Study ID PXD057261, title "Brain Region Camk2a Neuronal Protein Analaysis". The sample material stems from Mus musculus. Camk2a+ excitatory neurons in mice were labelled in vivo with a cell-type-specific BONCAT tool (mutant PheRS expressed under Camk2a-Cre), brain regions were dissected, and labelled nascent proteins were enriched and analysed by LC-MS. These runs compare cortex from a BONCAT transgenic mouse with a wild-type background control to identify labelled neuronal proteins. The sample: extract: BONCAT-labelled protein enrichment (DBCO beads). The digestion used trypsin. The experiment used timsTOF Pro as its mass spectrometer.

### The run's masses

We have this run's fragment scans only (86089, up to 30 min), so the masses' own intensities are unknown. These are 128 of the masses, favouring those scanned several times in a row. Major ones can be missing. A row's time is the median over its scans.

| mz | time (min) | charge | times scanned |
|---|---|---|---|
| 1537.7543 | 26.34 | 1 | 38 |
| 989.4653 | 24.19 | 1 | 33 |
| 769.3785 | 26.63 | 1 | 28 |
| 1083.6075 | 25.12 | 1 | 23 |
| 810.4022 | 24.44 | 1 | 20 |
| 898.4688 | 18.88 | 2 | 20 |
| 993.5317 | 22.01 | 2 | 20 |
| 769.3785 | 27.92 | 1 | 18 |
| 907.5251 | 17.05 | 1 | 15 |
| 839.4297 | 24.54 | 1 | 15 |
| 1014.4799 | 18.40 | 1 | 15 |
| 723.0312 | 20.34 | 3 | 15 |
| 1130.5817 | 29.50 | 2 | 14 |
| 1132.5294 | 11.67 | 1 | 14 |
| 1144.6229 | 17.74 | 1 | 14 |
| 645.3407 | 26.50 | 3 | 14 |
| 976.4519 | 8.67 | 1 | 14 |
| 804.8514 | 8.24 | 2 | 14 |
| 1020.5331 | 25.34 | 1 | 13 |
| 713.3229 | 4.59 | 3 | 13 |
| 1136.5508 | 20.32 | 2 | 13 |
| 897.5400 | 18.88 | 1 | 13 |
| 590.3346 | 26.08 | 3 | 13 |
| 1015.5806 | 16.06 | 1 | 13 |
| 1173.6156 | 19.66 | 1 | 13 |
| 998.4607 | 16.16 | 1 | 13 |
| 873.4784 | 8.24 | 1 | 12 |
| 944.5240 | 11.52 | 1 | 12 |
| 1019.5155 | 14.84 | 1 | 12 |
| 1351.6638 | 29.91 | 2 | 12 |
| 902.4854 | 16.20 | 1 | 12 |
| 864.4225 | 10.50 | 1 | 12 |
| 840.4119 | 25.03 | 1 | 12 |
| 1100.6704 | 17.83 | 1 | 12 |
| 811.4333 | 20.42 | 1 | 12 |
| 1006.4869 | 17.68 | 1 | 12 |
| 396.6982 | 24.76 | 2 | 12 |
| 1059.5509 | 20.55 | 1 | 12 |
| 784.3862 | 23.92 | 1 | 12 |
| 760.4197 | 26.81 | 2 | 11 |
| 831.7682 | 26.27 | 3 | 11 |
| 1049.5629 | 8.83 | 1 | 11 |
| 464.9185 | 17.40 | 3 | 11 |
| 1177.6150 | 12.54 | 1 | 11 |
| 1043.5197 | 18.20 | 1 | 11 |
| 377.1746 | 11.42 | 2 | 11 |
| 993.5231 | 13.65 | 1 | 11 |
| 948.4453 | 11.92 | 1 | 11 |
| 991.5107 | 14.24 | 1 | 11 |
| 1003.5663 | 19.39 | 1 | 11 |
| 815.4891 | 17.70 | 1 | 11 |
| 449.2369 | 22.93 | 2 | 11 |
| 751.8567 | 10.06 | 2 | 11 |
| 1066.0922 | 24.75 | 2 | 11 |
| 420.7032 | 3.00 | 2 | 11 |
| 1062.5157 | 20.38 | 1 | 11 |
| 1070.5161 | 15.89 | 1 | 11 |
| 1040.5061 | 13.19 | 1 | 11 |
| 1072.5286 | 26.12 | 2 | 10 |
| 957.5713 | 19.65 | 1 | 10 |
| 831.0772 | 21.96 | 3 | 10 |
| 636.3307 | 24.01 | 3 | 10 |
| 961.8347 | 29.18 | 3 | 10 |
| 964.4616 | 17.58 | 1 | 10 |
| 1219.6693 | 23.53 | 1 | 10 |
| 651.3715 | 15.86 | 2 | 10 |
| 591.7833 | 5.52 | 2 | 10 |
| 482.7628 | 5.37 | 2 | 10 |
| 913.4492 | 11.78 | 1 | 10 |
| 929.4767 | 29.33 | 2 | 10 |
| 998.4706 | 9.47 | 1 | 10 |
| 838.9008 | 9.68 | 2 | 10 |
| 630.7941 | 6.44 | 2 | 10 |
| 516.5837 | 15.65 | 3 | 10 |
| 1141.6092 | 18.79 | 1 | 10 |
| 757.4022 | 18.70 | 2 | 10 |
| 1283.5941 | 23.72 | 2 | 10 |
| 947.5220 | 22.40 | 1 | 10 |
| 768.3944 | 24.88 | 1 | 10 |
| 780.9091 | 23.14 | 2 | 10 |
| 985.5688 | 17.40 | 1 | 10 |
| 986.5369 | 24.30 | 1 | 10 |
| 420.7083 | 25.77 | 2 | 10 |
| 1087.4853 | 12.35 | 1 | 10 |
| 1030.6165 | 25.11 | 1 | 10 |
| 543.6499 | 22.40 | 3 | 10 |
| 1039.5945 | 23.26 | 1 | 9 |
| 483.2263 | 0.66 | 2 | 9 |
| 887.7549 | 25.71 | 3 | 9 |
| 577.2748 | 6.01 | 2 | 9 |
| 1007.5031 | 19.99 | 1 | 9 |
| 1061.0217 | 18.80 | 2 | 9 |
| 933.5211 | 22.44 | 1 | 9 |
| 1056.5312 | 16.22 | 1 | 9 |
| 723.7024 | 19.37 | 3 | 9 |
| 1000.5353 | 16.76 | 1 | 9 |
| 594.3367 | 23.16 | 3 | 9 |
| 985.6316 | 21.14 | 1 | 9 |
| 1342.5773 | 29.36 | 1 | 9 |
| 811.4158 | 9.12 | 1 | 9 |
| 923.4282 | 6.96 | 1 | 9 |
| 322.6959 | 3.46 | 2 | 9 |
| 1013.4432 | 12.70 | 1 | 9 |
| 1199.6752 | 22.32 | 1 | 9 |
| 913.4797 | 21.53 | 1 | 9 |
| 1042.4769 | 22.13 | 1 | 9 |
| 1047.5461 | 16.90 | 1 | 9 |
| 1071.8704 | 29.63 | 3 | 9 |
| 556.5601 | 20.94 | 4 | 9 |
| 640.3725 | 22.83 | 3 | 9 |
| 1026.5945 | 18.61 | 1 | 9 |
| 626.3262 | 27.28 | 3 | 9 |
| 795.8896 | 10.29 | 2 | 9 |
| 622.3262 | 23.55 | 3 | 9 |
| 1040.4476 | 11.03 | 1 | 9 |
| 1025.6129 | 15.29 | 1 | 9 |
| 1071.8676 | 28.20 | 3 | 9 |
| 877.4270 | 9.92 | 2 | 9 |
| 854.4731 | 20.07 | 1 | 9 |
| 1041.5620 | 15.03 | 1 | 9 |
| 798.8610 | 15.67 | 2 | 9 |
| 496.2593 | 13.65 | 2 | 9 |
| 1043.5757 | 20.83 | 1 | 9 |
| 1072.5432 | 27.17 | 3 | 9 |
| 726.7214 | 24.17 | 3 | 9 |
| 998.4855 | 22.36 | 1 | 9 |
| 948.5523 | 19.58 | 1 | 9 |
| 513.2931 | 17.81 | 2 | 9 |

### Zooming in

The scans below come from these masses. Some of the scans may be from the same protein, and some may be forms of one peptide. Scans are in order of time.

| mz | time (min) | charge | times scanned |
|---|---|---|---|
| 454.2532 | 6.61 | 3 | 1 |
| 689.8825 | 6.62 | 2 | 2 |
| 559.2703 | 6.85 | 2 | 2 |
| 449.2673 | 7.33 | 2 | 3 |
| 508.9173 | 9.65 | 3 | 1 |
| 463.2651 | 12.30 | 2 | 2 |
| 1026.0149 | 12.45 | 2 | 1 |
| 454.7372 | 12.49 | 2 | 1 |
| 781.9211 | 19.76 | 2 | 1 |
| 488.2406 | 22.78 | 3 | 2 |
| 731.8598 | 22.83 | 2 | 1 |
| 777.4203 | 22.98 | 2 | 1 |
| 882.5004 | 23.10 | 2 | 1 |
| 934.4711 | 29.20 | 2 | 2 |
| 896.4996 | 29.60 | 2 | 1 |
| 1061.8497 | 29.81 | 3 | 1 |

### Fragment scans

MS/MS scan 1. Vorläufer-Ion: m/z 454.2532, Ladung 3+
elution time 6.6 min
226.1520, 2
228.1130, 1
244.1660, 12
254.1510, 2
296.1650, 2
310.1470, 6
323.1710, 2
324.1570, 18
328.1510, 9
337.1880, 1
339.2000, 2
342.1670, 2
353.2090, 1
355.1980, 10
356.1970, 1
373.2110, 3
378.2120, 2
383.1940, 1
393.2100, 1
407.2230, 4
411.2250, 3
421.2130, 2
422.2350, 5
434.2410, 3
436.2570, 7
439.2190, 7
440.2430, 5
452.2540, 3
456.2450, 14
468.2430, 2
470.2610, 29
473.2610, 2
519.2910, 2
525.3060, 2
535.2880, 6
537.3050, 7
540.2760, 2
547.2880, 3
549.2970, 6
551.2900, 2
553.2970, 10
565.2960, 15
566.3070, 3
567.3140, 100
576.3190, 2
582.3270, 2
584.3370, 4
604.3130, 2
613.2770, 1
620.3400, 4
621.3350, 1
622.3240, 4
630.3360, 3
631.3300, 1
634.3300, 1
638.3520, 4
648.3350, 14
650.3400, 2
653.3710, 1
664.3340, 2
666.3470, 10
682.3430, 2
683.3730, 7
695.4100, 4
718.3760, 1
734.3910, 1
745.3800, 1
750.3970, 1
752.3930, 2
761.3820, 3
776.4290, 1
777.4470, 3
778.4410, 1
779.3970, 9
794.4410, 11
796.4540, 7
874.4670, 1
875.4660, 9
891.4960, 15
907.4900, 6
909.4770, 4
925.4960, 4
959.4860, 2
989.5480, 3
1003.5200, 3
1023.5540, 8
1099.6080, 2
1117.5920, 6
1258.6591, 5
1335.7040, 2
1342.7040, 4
Leading candidate: [-18.0106]-EVKPETKPPEPK
Conf.: leaning, 70%
Protein: Gamma-aminobutyric acid receptor subunit alpha-1 (Gabra1, P62812), if the peptide is right
Labelled peaks: y5 (567.31), y4 (470.26), internal PPE (324.16), b5 (565.30), b8 (891.50), internal KPET (456.25), b6-H2O (648.34), y2 (244.17), b7 (794.44), internal PETKP (553.30), b6 (666.35), y3-H2O (355.20), internal PET (328.15), y7 (796.45), b4 (436.26), a5 (537.31), b10 (1117.59), y5-H2O (549.30), y8-H2O (907.49), a6 (638.35), y8 (925.50), y6 (695.41), b5-H2O (547.29), y3 (373.21), y4-H2O (452.25), b3 (339.20), y7-H2O (778.44), b7-H2O (776.43), b8-NH3 (874.47)

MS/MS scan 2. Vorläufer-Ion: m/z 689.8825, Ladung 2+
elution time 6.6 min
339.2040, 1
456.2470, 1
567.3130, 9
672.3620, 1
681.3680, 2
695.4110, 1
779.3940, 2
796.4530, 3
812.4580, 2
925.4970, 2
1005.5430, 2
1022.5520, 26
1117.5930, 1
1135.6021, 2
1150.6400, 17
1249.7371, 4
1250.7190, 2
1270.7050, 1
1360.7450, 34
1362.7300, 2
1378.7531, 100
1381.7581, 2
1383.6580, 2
Leading candidate: EVKPETKPPEPK
Conf.: confident, 99%
Protein: Gamma-aminobutyric acid receptor subunit alpha-1 (Gabra1, P62812)
Labelled peaks: precursor (1378.75), y9 (1022.55), y10 (1150.64), y5 (567.31), y11 (1249.74), y7 (796.45), precursor-NH3^2+ (681.37), b7 (812.46), b10 (1135.60), y9-NH3 (1005.54), y8 (925.50), b10-H2O (1117.59), y6 (695.41), b3-H2O (339.20), internal KPET (456.25)

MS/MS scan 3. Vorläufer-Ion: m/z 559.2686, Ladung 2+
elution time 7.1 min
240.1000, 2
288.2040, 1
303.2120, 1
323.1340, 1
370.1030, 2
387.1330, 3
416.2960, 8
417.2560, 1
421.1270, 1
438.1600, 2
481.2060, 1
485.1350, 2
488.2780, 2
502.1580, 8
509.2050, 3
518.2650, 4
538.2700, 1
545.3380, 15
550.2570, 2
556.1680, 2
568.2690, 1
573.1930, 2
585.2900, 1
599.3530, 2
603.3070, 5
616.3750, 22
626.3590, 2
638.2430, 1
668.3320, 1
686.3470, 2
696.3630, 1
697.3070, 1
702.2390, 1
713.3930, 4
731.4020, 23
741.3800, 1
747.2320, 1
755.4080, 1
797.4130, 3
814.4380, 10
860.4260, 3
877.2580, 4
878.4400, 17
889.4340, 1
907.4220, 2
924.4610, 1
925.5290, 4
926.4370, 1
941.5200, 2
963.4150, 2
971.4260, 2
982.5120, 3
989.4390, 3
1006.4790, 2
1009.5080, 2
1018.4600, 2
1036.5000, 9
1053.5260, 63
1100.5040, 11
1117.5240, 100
Leading candidate: [-17.0265]-QQM[+15.9949]DAELRK
Conf.: confident, 99%
Protein: Voltage-dependent P/Q-type calcium channel subunit alpha-1A (Cacna1a, P97445)
Labelled peaks: precursor (1117.52), y6 (731.40), y5 (616.38), y7 (878.44), y4 (545.34), y7-CH4SO (814.44), b4 (502.16), y3 (416.30), y6-H2O (713.39), b3 (387.13), y7-H2O (860.43), b4-CH4SO (438.16), y8 (1006.48), b5-NH3 (556.17), b4-NH3 (485.14), b3-NH3 (370.10), b8 (971.43), y5-NH3 (599.35), b2 (240.10), precursor-H2O^2+ (550.26), b8-CH4SO (907.42), b5 (573.19), y2 (303.21), b6 (702.24), b6-CH4SO (638.24), b3-CH4SO (323.13)

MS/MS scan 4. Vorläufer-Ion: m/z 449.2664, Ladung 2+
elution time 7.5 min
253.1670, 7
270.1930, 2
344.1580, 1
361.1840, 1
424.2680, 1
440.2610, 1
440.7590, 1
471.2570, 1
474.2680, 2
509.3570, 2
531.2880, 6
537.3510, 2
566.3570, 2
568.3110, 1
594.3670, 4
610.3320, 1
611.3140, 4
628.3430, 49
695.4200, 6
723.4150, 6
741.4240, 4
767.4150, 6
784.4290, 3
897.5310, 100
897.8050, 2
Leading candidate: LRPGLGER
Conf.: confident, 99%
Protein: Gamma-aminobutyric acid receptor subunit alpha-1 (Gabra1, P62812) (or a close relative)
Labelled peaks: precursor (897.53), y6 (628.34), b2-NH3 (253.17), b7 (723.42), y5 (531.29), a7 (695.42), y7-NH3 (767.42), b6 (594.37), y6-NH3 (611.31), a5 (509.36), b2 (270.19), b5 (537.35), y4 (474.27), y3-NH3 (344.16), y6-H2O (610.33), precursor-NH3^2+ (440.76), y3 (361.18), b4 (424.27), precursor-H2O^2+ (440.26)

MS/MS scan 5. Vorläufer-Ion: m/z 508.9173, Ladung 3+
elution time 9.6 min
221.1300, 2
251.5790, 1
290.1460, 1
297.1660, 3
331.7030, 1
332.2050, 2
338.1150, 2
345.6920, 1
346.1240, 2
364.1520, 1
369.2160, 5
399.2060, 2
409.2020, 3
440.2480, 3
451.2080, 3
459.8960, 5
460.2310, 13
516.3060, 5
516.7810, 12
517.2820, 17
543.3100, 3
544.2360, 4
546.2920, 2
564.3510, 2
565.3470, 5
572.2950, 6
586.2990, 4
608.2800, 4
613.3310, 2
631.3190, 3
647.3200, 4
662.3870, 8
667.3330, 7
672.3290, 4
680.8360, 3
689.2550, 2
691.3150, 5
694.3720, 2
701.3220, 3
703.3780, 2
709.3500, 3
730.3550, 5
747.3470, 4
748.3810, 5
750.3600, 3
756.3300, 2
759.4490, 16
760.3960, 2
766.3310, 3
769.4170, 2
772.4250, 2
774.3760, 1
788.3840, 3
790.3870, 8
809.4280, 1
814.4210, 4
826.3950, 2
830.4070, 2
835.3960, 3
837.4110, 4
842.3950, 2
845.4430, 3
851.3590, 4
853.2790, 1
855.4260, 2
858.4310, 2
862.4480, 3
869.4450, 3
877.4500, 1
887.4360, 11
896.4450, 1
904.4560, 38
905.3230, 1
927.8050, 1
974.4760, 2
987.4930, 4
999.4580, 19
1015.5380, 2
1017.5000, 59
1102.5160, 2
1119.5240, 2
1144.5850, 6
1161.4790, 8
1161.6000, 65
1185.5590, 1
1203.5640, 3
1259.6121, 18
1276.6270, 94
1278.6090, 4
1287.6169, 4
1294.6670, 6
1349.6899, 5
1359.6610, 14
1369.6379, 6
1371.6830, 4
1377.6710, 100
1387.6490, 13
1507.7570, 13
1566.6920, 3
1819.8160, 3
Leading candidate: FTDEKPVDRFDR
Conf.: confident, 99%
Protein: Intracellular hyaluronan-binding protein 4 (Habp4, Q9JKS5)
Labelled peaks: y11 (1377.67), y10 (1276.63), y9 (1161.60), y7 (904.46), y10-NH3 (1259.61), y11-H2O (1359.66), y8^2+ (516.78), y7-NH3 (887.44), y6-NH3 (790.39), y9-H2O^2+ (572.30), y9-NH3 (1144.59), y11^3+ (459.90), y5-NH3 (691.32), internal PVDRFD (730.36), b6-NH3 (701.32), y11-NH3^2+ (680.84), y4^2+ (297.17), b7^2+ (409.20), internal KPVD (440.25), a2 (221.13), y8-NH3 (1015.54), internal TDE (346.12), b3 (364.15), y2 (290.15)

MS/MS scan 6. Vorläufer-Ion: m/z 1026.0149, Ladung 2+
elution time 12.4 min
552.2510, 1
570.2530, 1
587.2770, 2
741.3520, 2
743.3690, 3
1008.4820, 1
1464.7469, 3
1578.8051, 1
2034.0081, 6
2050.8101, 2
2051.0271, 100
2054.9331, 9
Leading candidate: IGNSTNPGPALATNPQNAASR
Conf.: tentative, 60%
Protein: Voltage-dependent P/Q-type calcium channel subunit alpha-1A (Cacna1a, P97445), if the peptide is right
Labelled peaks: precursor (2051.03), y15 (1464.75), y7 (743.37), b6 (587.28), b8 (741.35), b6-NH3 (570.25), y16 (1578.81)

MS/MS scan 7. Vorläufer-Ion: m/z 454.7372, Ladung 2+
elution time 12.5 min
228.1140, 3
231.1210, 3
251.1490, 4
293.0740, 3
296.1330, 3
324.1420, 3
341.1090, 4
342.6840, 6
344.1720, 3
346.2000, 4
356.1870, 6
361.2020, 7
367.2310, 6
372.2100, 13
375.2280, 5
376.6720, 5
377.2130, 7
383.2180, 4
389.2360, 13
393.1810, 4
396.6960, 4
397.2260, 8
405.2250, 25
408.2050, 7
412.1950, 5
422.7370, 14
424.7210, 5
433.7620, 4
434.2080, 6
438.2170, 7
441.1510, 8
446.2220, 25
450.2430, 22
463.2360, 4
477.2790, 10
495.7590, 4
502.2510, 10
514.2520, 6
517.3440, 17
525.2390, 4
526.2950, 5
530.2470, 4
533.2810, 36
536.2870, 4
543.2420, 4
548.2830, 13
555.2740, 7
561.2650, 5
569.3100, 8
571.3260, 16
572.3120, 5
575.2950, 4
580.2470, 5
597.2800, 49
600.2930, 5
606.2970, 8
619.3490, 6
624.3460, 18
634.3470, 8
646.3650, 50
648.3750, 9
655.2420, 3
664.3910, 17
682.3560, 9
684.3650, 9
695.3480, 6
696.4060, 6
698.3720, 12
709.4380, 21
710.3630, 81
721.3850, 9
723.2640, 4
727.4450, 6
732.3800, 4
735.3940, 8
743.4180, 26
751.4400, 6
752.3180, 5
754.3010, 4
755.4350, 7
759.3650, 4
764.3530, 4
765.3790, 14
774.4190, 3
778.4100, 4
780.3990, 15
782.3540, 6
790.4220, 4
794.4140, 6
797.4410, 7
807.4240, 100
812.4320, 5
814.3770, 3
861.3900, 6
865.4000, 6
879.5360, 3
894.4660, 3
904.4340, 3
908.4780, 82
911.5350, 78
Leading candidate: TPLM[+15.9949]FQR
Conf.: confident, 99%
Protein: Voltage-dependent P/Q-type calcium channel subunit alpha-1A (Cacna1a, P97445)
Labelled peaks: y6 (807.42), y5 (710.36), y5-CH4SO (646.37), y4 (597.28), y4-CH4SO (533.28), y6-CH4SO (743.42), precursor-NH3^2+ (446.22), y3 (450.24), precursor-CH4SO^2+ (422.74), b5 (606.30), y4-NH3 (580.25)

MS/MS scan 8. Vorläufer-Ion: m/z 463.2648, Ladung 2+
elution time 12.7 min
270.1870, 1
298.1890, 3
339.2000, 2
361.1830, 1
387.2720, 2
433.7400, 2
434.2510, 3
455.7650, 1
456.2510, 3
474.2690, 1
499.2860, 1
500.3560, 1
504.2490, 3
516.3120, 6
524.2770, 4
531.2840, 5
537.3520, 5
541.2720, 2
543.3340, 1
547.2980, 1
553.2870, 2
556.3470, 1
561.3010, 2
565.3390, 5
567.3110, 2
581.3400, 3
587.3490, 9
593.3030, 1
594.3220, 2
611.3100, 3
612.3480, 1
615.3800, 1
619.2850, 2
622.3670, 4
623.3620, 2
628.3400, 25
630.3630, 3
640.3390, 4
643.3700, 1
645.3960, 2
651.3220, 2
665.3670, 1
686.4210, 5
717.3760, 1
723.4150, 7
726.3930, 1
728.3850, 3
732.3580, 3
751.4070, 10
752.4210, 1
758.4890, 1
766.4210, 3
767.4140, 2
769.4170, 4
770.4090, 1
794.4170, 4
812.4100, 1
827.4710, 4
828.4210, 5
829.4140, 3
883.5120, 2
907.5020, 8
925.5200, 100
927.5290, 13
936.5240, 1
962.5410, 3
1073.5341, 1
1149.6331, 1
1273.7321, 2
Compared with scan 4, this peptide measures about 28.00 Da heavier. The peaks in common include scan 4's y3, y4, y5 and y6. Moved by the same mass: that scan's b2 to 298.19, b5 to 565.34, b6 to 622.37, b7 to 751.41.
Leading candidate: [+27.9949]-LRPGLGER
Conf.: leaning, 80%
Protein: Gamma-aminobutyric acid receptor subunit alpha-1 (Gabra1, P62812) (or a close relative), if the peptide is right
Labelled peaks: precursor (925.52), y6 (628.34), b7 (751.41), a7 (723.42), y5 (531.28), b5 (565.34), a5 (537.35), b6 (622.37), y6-NH3 (611.31), y4-H2O (456.25), b2 (298.19), y7-H2O (766.42), b4-H2O (434.25), y7-NH3 (767.41), y4 (474.27), y3 (361.18)

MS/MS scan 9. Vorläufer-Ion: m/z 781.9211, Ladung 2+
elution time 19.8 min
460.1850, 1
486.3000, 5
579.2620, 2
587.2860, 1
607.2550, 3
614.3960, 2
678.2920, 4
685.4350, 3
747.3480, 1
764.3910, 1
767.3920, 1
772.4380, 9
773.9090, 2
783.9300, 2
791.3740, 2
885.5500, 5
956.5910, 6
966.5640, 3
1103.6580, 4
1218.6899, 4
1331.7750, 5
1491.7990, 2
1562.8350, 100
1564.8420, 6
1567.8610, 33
Leading candidate: AC[+57.0215]IDFAISAKPLTR
Conf.: confident, 99%
Protein: Voltage-dependent P/Q-type calcium channel subunit alpha-1A (Cacna1a, P97445) (or a close relative)
Labelled peaks: precursor (1562.84), y9 (956.59), y8 (885.55), y12 (1331.78), y4 (486.30), b6 (678.29), y11 (1218.69), y10 (1103.66), y6 (685.44), b5 (607.26), y5 (614.40), b7 (791.37), y13 (1491.80), a5 (579.26), b4 (460.19)

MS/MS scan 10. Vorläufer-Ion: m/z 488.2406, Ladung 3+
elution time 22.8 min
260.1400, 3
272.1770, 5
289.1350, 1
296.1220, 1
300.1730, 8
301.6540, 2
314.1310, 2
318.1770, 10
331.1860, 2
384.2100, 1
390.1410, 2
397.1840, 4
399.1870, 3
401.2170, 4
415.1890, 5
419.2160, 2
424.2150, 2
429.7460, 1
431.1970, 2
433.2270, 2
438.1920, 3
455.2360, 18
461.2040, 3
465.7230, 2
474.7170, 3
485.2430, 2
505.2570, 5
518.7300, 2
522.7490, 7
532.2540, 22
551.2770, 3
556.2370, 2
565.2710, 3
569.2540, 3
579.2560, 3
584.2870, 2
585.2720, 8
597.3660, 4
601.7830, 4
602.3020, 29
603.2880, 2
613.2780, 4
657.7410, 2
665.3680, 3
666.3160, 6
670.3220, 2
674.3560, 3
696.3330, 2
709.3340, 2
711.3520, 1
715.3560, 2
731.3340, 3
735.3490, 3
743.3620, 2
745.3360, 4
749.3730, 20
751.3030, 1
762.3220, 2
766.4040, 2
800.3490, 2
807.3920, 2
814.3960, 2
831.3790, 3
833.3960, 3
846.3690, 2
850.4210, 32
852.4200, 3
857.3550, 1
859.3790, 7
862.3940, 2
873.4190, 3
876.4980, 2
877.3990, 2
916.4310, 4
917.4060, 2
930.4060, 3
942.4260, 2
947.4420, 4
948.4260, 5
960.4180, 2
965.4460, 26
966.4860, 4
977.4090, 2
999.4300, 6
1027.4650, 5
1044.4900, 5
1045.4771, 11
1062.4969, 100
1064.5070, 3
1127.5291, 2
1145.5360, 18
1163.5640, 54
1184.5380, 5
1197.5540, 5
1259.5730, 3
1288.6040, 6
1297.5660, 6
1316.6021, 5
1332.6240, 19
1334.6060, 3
Leading candidate: IWTPDTFFHNGK
Conf.: confident, 99%
Protein: Gamma-aminobutyric acid receptor subunit alpha-1 (Gabra1, P62812) (or a close relative)
Labelled peaks: y9 (1062.50), y7 (850.42), y5 (602.30), y8 (965.45), y6 (749.37), y4 (455.24), b9 (1145.54), y9-NH3 (1045.48), y3 (318.18), y5-NH3 (585.27), b2 (300.17), y9-H2O^2+ (522.75), a11 (1288.60), y11-H2O^2+ (666.32), y9-H2O (1044.49), a2 (272.18), y8-NH3 (948.43), b11 (1316.60), y8-H2O (947.44), b3 (401.22), y7-NH3 (833.40), b10 (1259.57), internal PDTF (461.20), y8-NH3^2+ (474.72), b6-H2O (696.33), y5^2+ (301.65), b9-H2O (1127.53)

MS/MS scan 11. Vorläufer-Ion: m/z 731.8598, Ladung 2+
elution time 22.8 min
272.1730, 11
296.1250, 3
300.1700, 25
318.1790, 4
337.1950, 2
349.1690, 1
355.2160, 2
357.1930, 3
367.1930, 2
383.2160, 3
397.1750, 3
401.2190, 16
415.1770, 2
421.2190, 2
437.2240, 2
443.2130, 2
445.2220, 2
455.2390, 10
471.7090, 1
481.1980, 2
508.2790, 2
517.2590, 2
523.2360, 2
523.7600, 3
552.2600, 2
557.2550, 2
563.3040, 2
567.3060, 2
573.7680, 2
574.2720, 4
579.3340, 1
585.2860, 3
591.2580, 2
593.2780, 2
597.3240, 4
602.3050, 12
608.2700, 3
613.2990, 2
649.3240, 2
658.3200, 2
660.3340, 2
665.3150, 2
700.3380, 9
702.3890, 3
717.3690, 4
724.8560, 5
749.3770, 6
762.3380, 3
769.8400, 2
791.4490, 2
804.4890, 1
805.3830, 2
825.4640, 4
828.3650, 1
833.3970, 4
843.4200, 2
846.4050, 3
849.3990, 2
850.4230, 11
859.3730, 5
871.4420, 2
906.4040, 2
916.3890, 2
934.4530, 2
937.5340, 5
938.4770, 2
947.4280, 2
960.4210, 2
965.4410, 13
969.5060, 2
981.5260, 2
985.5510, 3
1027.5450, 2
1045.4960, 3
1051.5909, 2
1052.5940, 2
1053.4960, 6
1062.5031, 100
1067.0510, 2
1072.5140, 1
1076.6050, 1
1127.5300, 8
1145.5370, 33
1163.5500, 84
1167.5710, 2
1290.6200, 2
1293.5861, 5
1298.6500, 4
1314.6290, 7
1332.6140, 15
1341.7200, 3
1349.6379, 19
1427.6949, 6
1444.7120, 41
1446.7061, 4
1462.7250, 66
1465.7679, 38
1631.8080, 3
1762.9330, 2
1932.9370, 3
Same neutral mass as scan 10, at another charge and at about the same time. Recurring here: that scan's b9, y3, y4, y5, y6, y7, y8 and y9.
Leading candidate: IWTPDTFFHNGK
Conf.: confident, 99%
Protein: Gamma-aminobutyric acid receptor subunit alpha-1 (Gabra1, P62812) (or a close relative)
Labelled peaks: y9 (1062.50), y10 (1163.55), b9 (1145.54), b2 (300.17), y11 (1349.64), b3 (401.22), y11-NH3 (1332.61), y8 (965.44), y5 (602.31), y7 (850.42), a2 (272.17), y4 (455.24), b9-H2O (1127.53), y6 (749.38), y3 (318.18), y7-NH3 (833.40), y5-NH3 (585.29), internal PDTFF (608.27), y10-NH3^2+ (573.77), b5 (613.30), y9-NH3^2+ (523.24), y8-H2O (947.43), y4-H2O (437.22), b7-H2O (843.42)

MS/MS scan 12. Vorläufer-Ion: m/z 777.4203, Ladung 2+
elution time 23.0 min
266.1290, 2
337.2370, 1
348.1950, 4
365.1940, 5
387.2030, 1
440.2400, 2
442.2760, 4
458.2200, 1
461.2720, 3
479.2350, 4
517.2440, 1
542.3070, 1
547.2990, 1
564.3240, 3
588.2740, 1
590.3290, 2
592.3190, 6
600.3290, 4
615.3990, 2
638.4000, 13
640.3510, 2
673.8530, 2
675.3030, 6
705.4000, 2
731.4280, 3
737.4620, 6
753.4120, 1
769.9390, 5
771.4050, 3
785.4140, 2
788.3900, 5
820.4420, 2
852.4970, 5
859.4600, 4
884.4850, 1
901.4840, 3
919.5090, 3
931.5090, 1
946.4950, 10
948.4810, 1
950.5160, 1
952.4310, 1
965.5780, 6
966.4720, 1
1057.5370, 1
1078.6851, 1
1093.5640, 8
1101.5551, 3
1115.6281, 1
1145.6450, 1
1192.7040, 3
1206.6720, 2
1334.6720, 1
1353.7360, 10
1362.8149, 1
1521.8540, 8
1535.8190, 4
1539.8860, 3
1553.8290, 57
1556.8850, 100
Leading candidate: SLFLFSEDNVVRK
Conf.: fairly confident, 90%
Protein: Voltage-dependent P/Q-type calcium channel subunit alpha-1A (Cacna1a, P97445)
Labelled peaks: precursor (1553.83), y11 (1353.74), y8 (946.50), y9 (1093.56), y7 (859.46), b3 (348.20), b4 (461.27), y5 (615.40), b5-H2O (590.33)

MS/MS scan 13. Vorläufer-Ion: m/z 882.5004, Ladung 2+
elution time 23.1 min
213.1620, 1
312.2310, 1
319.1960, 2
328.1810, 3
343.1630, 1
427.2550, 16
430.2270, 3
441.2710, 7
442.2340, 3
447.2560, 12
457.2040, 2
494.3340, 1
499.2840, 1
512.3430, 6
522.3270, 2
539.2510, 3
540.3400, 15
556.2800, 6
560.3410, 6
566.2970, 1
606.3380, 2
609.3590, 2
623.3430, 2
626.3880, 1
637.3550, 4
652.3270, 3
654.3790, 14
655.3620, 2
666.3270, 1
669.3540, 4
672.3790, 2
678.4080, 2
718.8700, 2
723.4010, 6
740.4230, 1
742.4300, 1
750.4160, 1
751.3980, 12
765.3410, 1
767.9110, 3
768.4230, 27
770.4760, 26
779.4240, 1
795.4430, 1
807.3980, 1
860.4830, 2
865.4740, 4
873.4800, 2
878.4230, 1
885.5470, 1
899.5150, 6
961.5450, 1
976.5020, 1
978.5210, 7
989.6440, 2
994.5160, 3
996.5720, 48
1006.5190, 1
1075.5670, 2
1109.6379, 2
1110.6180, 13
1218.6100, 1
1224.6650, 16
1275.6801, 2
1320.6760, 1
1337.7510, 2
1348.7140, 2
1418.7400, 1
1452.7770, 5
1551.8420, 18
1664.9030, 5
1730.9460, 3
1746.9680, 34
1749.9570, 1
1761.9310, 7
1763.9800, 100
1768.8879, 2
Leading candidate: VLVDINNPEPLIQTAK
Conf.: confident, 99%
Protein: T-complex protein 1 subunit epsilon (Cct5, P80316)
Labelled peaks: precursor (1763.98), y9 (996.57), b7 (768.42), y7 (770.48), y14 (1551.84), y11 (1224.67), b4 (427.26), b5 (540.34), b6 (654.38), y10 (1110.62), y4 (447.26), b7-NH3 (751.40), internal LVDI (441.27), y5 (560.34), y8 (899.52), a5 (512.34), y13 (1452.78), y15 (1664.90), b8 (865.47), b6-NH3 (637.36), y14-NH3^2+ (767.91), b9 (994.52), y4-NH3 (430.23), precursor-H2O^2+ (873.48), y3 (319.20), y12 (1337.75), b5-H2O (522.33), internal DINN (457.20), a6 (626.39), b3 (312.23), internal DIN (343.16), b7-H2O (750.42), b9-H2O (976.50), b2 (213.16)

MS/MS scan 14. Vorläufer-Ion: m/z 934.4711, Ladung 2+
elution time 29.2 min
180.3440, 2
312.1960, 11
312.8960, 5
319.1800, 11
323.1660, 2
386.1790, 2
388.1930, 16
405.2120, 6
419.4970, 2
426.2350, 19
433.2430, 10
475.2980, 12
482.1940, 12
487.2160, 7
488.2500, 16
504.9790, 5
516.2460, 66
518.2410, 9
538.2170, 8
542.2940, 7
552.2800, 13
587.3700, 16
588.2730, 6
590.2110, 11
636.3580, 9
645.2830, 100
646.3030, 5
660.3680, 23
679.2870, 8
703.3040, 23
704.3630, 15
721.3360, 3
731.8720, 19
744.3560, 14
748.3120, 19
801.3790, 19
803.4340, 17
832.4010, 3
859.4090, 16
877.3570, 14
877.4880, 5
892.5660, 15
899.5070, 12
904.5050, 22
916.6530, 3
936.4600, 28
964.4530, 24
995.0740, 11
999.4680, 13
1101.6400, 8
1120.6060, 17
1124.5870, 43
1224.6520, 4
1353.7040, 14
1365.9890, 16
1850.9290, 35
Leading candidate: [-17.0265]-QYLQEVGYTDTILDVK
Conf.: fairly confident, 90%
Protein: Striatin (Strn, O55106)
Labelled peaks: b5 (645.28), b4 (516.25), y10 (1124.59), b8 (964.45), y8 (904.51), y13-H2O^2+ (731.87), b7 (801.38), y5 (587.37), a4 (488.25), b3 (388.19), b6 (744.36), internal YLQ (405.21)

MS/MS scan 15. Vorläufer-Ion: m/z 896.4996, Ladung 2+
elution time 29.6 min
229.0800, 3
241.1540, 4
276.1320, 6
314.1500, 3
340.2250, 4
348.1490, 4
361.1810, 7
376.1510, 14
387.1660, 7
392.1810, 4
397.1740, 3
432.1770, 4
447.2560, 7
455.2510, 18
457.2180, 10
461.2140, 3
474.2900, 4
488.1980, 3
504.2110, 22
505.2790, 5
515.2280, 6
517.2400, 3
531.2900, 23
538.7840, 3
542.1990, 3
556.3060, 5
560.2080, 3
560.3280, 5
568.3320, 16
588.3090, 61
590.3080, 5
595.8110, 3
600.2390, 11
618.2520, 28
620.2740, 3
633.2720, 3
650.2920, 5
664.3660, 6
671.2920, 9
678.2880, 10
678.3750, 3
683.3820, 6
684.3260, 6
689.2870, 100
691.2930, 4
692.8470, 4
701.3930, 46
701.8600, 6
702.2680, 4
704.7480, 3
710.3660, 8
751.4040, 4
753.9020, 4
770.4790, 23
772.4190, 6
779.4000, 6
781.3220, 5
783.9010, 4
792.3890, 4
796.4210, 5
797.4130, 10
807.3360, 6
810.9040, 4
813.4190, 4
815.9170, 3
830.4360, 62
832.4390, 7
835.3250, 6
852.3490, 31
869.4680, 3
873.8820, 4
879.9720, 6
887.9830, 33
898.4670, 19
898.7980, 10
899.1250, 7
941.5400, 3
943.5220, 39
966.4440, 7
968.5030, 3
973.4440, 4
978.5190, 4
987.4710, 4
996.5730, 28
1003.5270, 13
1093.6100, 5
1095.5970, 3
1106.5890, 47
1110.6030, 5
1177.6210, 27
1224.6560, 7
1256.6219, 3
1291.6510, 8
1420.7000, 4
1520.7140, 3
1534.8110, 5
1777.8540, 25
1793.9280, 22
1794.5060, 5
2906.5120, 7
Compared with scan 13, this peptide measures about 28.00 Da heavier. Shared peaks include that scan's y4, y7, y9, y10 and y11. Shifted by that mass: scan 13's b2 to 241.15, b3 to 340.23, b4 to 455.25, b5 to 568.33, b7 to 796.42.
Leading candidate: [+27.9949]-VLVDINNPEPLIQTAK
Conf.: fairly confident, 90%
Protein: T-complex protein 1 subunit epsilon (Cct5, P80316)
Labelled peaks: precursor-NH3^2+ (887.98), y9 (996.57), y7 (770.48), b4 (455.25), b5 (568.33), y4 (447.26), y11 (1224.66), b7-NH3 (779.40), b6-H2O (664.37), y14-NH3 (1534.81), y10 (1110.60), b7 (796.42), b3 (340.23), b2 (241.15)

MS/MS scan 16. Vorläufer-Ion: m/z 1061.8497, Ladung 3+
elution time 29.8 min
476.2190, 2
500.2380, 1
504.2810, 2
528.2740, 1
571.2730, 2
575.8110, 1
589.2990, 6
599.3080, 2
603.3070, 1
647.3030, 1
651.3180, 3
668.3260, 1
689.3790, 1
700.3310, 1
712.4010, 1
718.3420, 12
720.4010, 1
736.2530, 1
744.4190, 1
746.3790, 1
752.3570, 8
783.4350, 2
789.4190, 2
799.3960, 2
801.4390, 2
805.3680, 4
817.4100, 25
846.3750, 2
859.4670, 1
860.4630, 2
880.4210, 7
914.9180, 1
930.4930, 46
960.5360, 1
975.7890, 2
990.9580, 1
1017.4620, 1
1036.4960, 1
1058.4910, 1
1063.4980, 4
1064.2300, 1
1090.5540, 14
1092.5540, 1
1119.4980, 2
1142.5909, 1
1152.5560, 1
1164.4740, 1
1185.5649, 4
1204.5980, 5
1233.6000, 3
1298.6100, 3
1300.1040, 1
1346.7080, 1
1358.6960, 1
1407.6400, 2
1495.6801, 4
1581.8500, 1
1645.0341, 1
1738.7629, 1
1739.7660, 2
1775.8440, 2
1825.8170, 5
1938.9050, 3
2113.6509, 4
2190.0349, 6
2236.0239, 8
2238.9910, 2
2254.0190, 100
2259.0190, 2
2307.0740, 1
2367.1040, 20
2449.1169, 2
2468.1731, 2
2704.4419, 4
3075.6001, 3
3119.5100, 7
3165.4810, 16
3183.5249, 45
Leading candidate: AFADALEVIPMALSENSGM[+31.9898]NPIQTM[+15.9949]TEVR
Conf.: doubtful, 25%
Could also be: AFADALEVIPM[+31.9898]ALSENSGMNPIQTM[+15.9949]TEVR - doubtful, 10%
Positional isomers that this scan does not fully resolve.
Protein: T-complex protein 1 subunit epsilon (Cct5, P80316), if the peptide is right
Labelled peaks, taking the likeliest candidate: y20 (2254.02), b9 (930.49), precursor (3183.52), b8 (817.41), y21 (2367.10), y9 (1090.55), b7 (718.34), y6 (752.36), y20-H2O (2236.02), y7 (880.42), b6 (589.30), y10 (1204.60), y5 (651.32), y22^2+ (1233.60), y12-NH3 (1407.64), y22-NH3 (2449.12), y4 (504.28), a8 (789.42), b8-H2O (799.40), b5 (476.22), b7-H2O (700.33)

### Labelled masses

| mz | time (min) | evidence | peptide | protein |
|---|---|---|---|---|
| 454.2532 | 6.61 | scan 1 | [-18.0106]-EVKPETKPPEPK (uncertain) | Gabra1, if the peptide is right |
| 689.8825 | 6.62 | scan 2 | EVKPETKPPEPK | Gabra1 |
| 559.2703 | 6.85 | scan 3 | [-17.0265]-QQM[+15.9949]DAELRK | Cacna1a |
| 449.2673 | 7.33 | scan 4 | LRPGLGER | Gabra1 (or a close relative) |
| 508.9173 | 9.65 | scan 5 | FTDEKPVDRFDR | Habp4 |
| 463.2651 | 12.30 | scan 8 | [+27.9949]-LRPGLGER (uncertain) | Gabra1 (or a close relative), if the peptide is right |
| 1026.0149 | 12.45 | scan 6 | IGNSTNPGPALATNPQNAASR (uncertain) | Cacna1a, if the peptide is right |
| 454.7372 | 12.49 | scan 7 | TPLM[+15.9949]FQR | Cacna1a |
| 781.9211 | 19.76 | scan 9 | AC[+57.0215]IDFAISAKPLTR | Cacna1a (or a close relative) |
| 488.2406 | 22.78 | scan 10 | IWTPDTFFHNGK | Gabra1 (or a close relative) |
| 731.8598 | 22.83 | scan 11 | IWTPDTFFHNGK | Gabra1 (or a close relative) |
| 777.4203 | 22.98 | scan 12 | SLFLFSEDNVVRK | Cacna1a |
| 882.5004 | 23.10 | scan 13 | VLVDINNPEPLIQTAK | Cct5 |
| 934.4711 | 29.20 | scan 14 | [-17.0265]-QYLQEVGYTDTILDVK | Strn |
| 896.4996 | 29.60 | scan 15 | [+27.9949]-VLVDINNPEPLIQTAK | Cct5 |
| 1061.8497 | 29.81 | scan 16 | AFADALEVIPMALSENSGM[+31.9898]NPIQTM[+15.9949]TEVR (only a guess) | Cct5, if the peptide is right |

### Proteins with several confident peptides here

- Scans 2, 4, 10 and 11: 3 peptides of Gamma-aminobutyric acid receptor subunit alpha-1 (Gabra1, P62812). These scans cover residues 56-63, 120-131 and 398-409 of its 455 residues. 2 of the peptides could also come from a close relative. Scans 1 and 8 may belong here too.
- Scans 3, 7, 9 and 12: 4 peptides of Voltage-dependent P/Q-type calcium channel subunit alpha-1A (Cacna1a, P97445). These scans cover residues 79-91, 1484-1497, 1868-1876 and 1935-1941 of its 2368 residues. 1 of the peptides could also come from a close relative. Scan 6 may belong here too.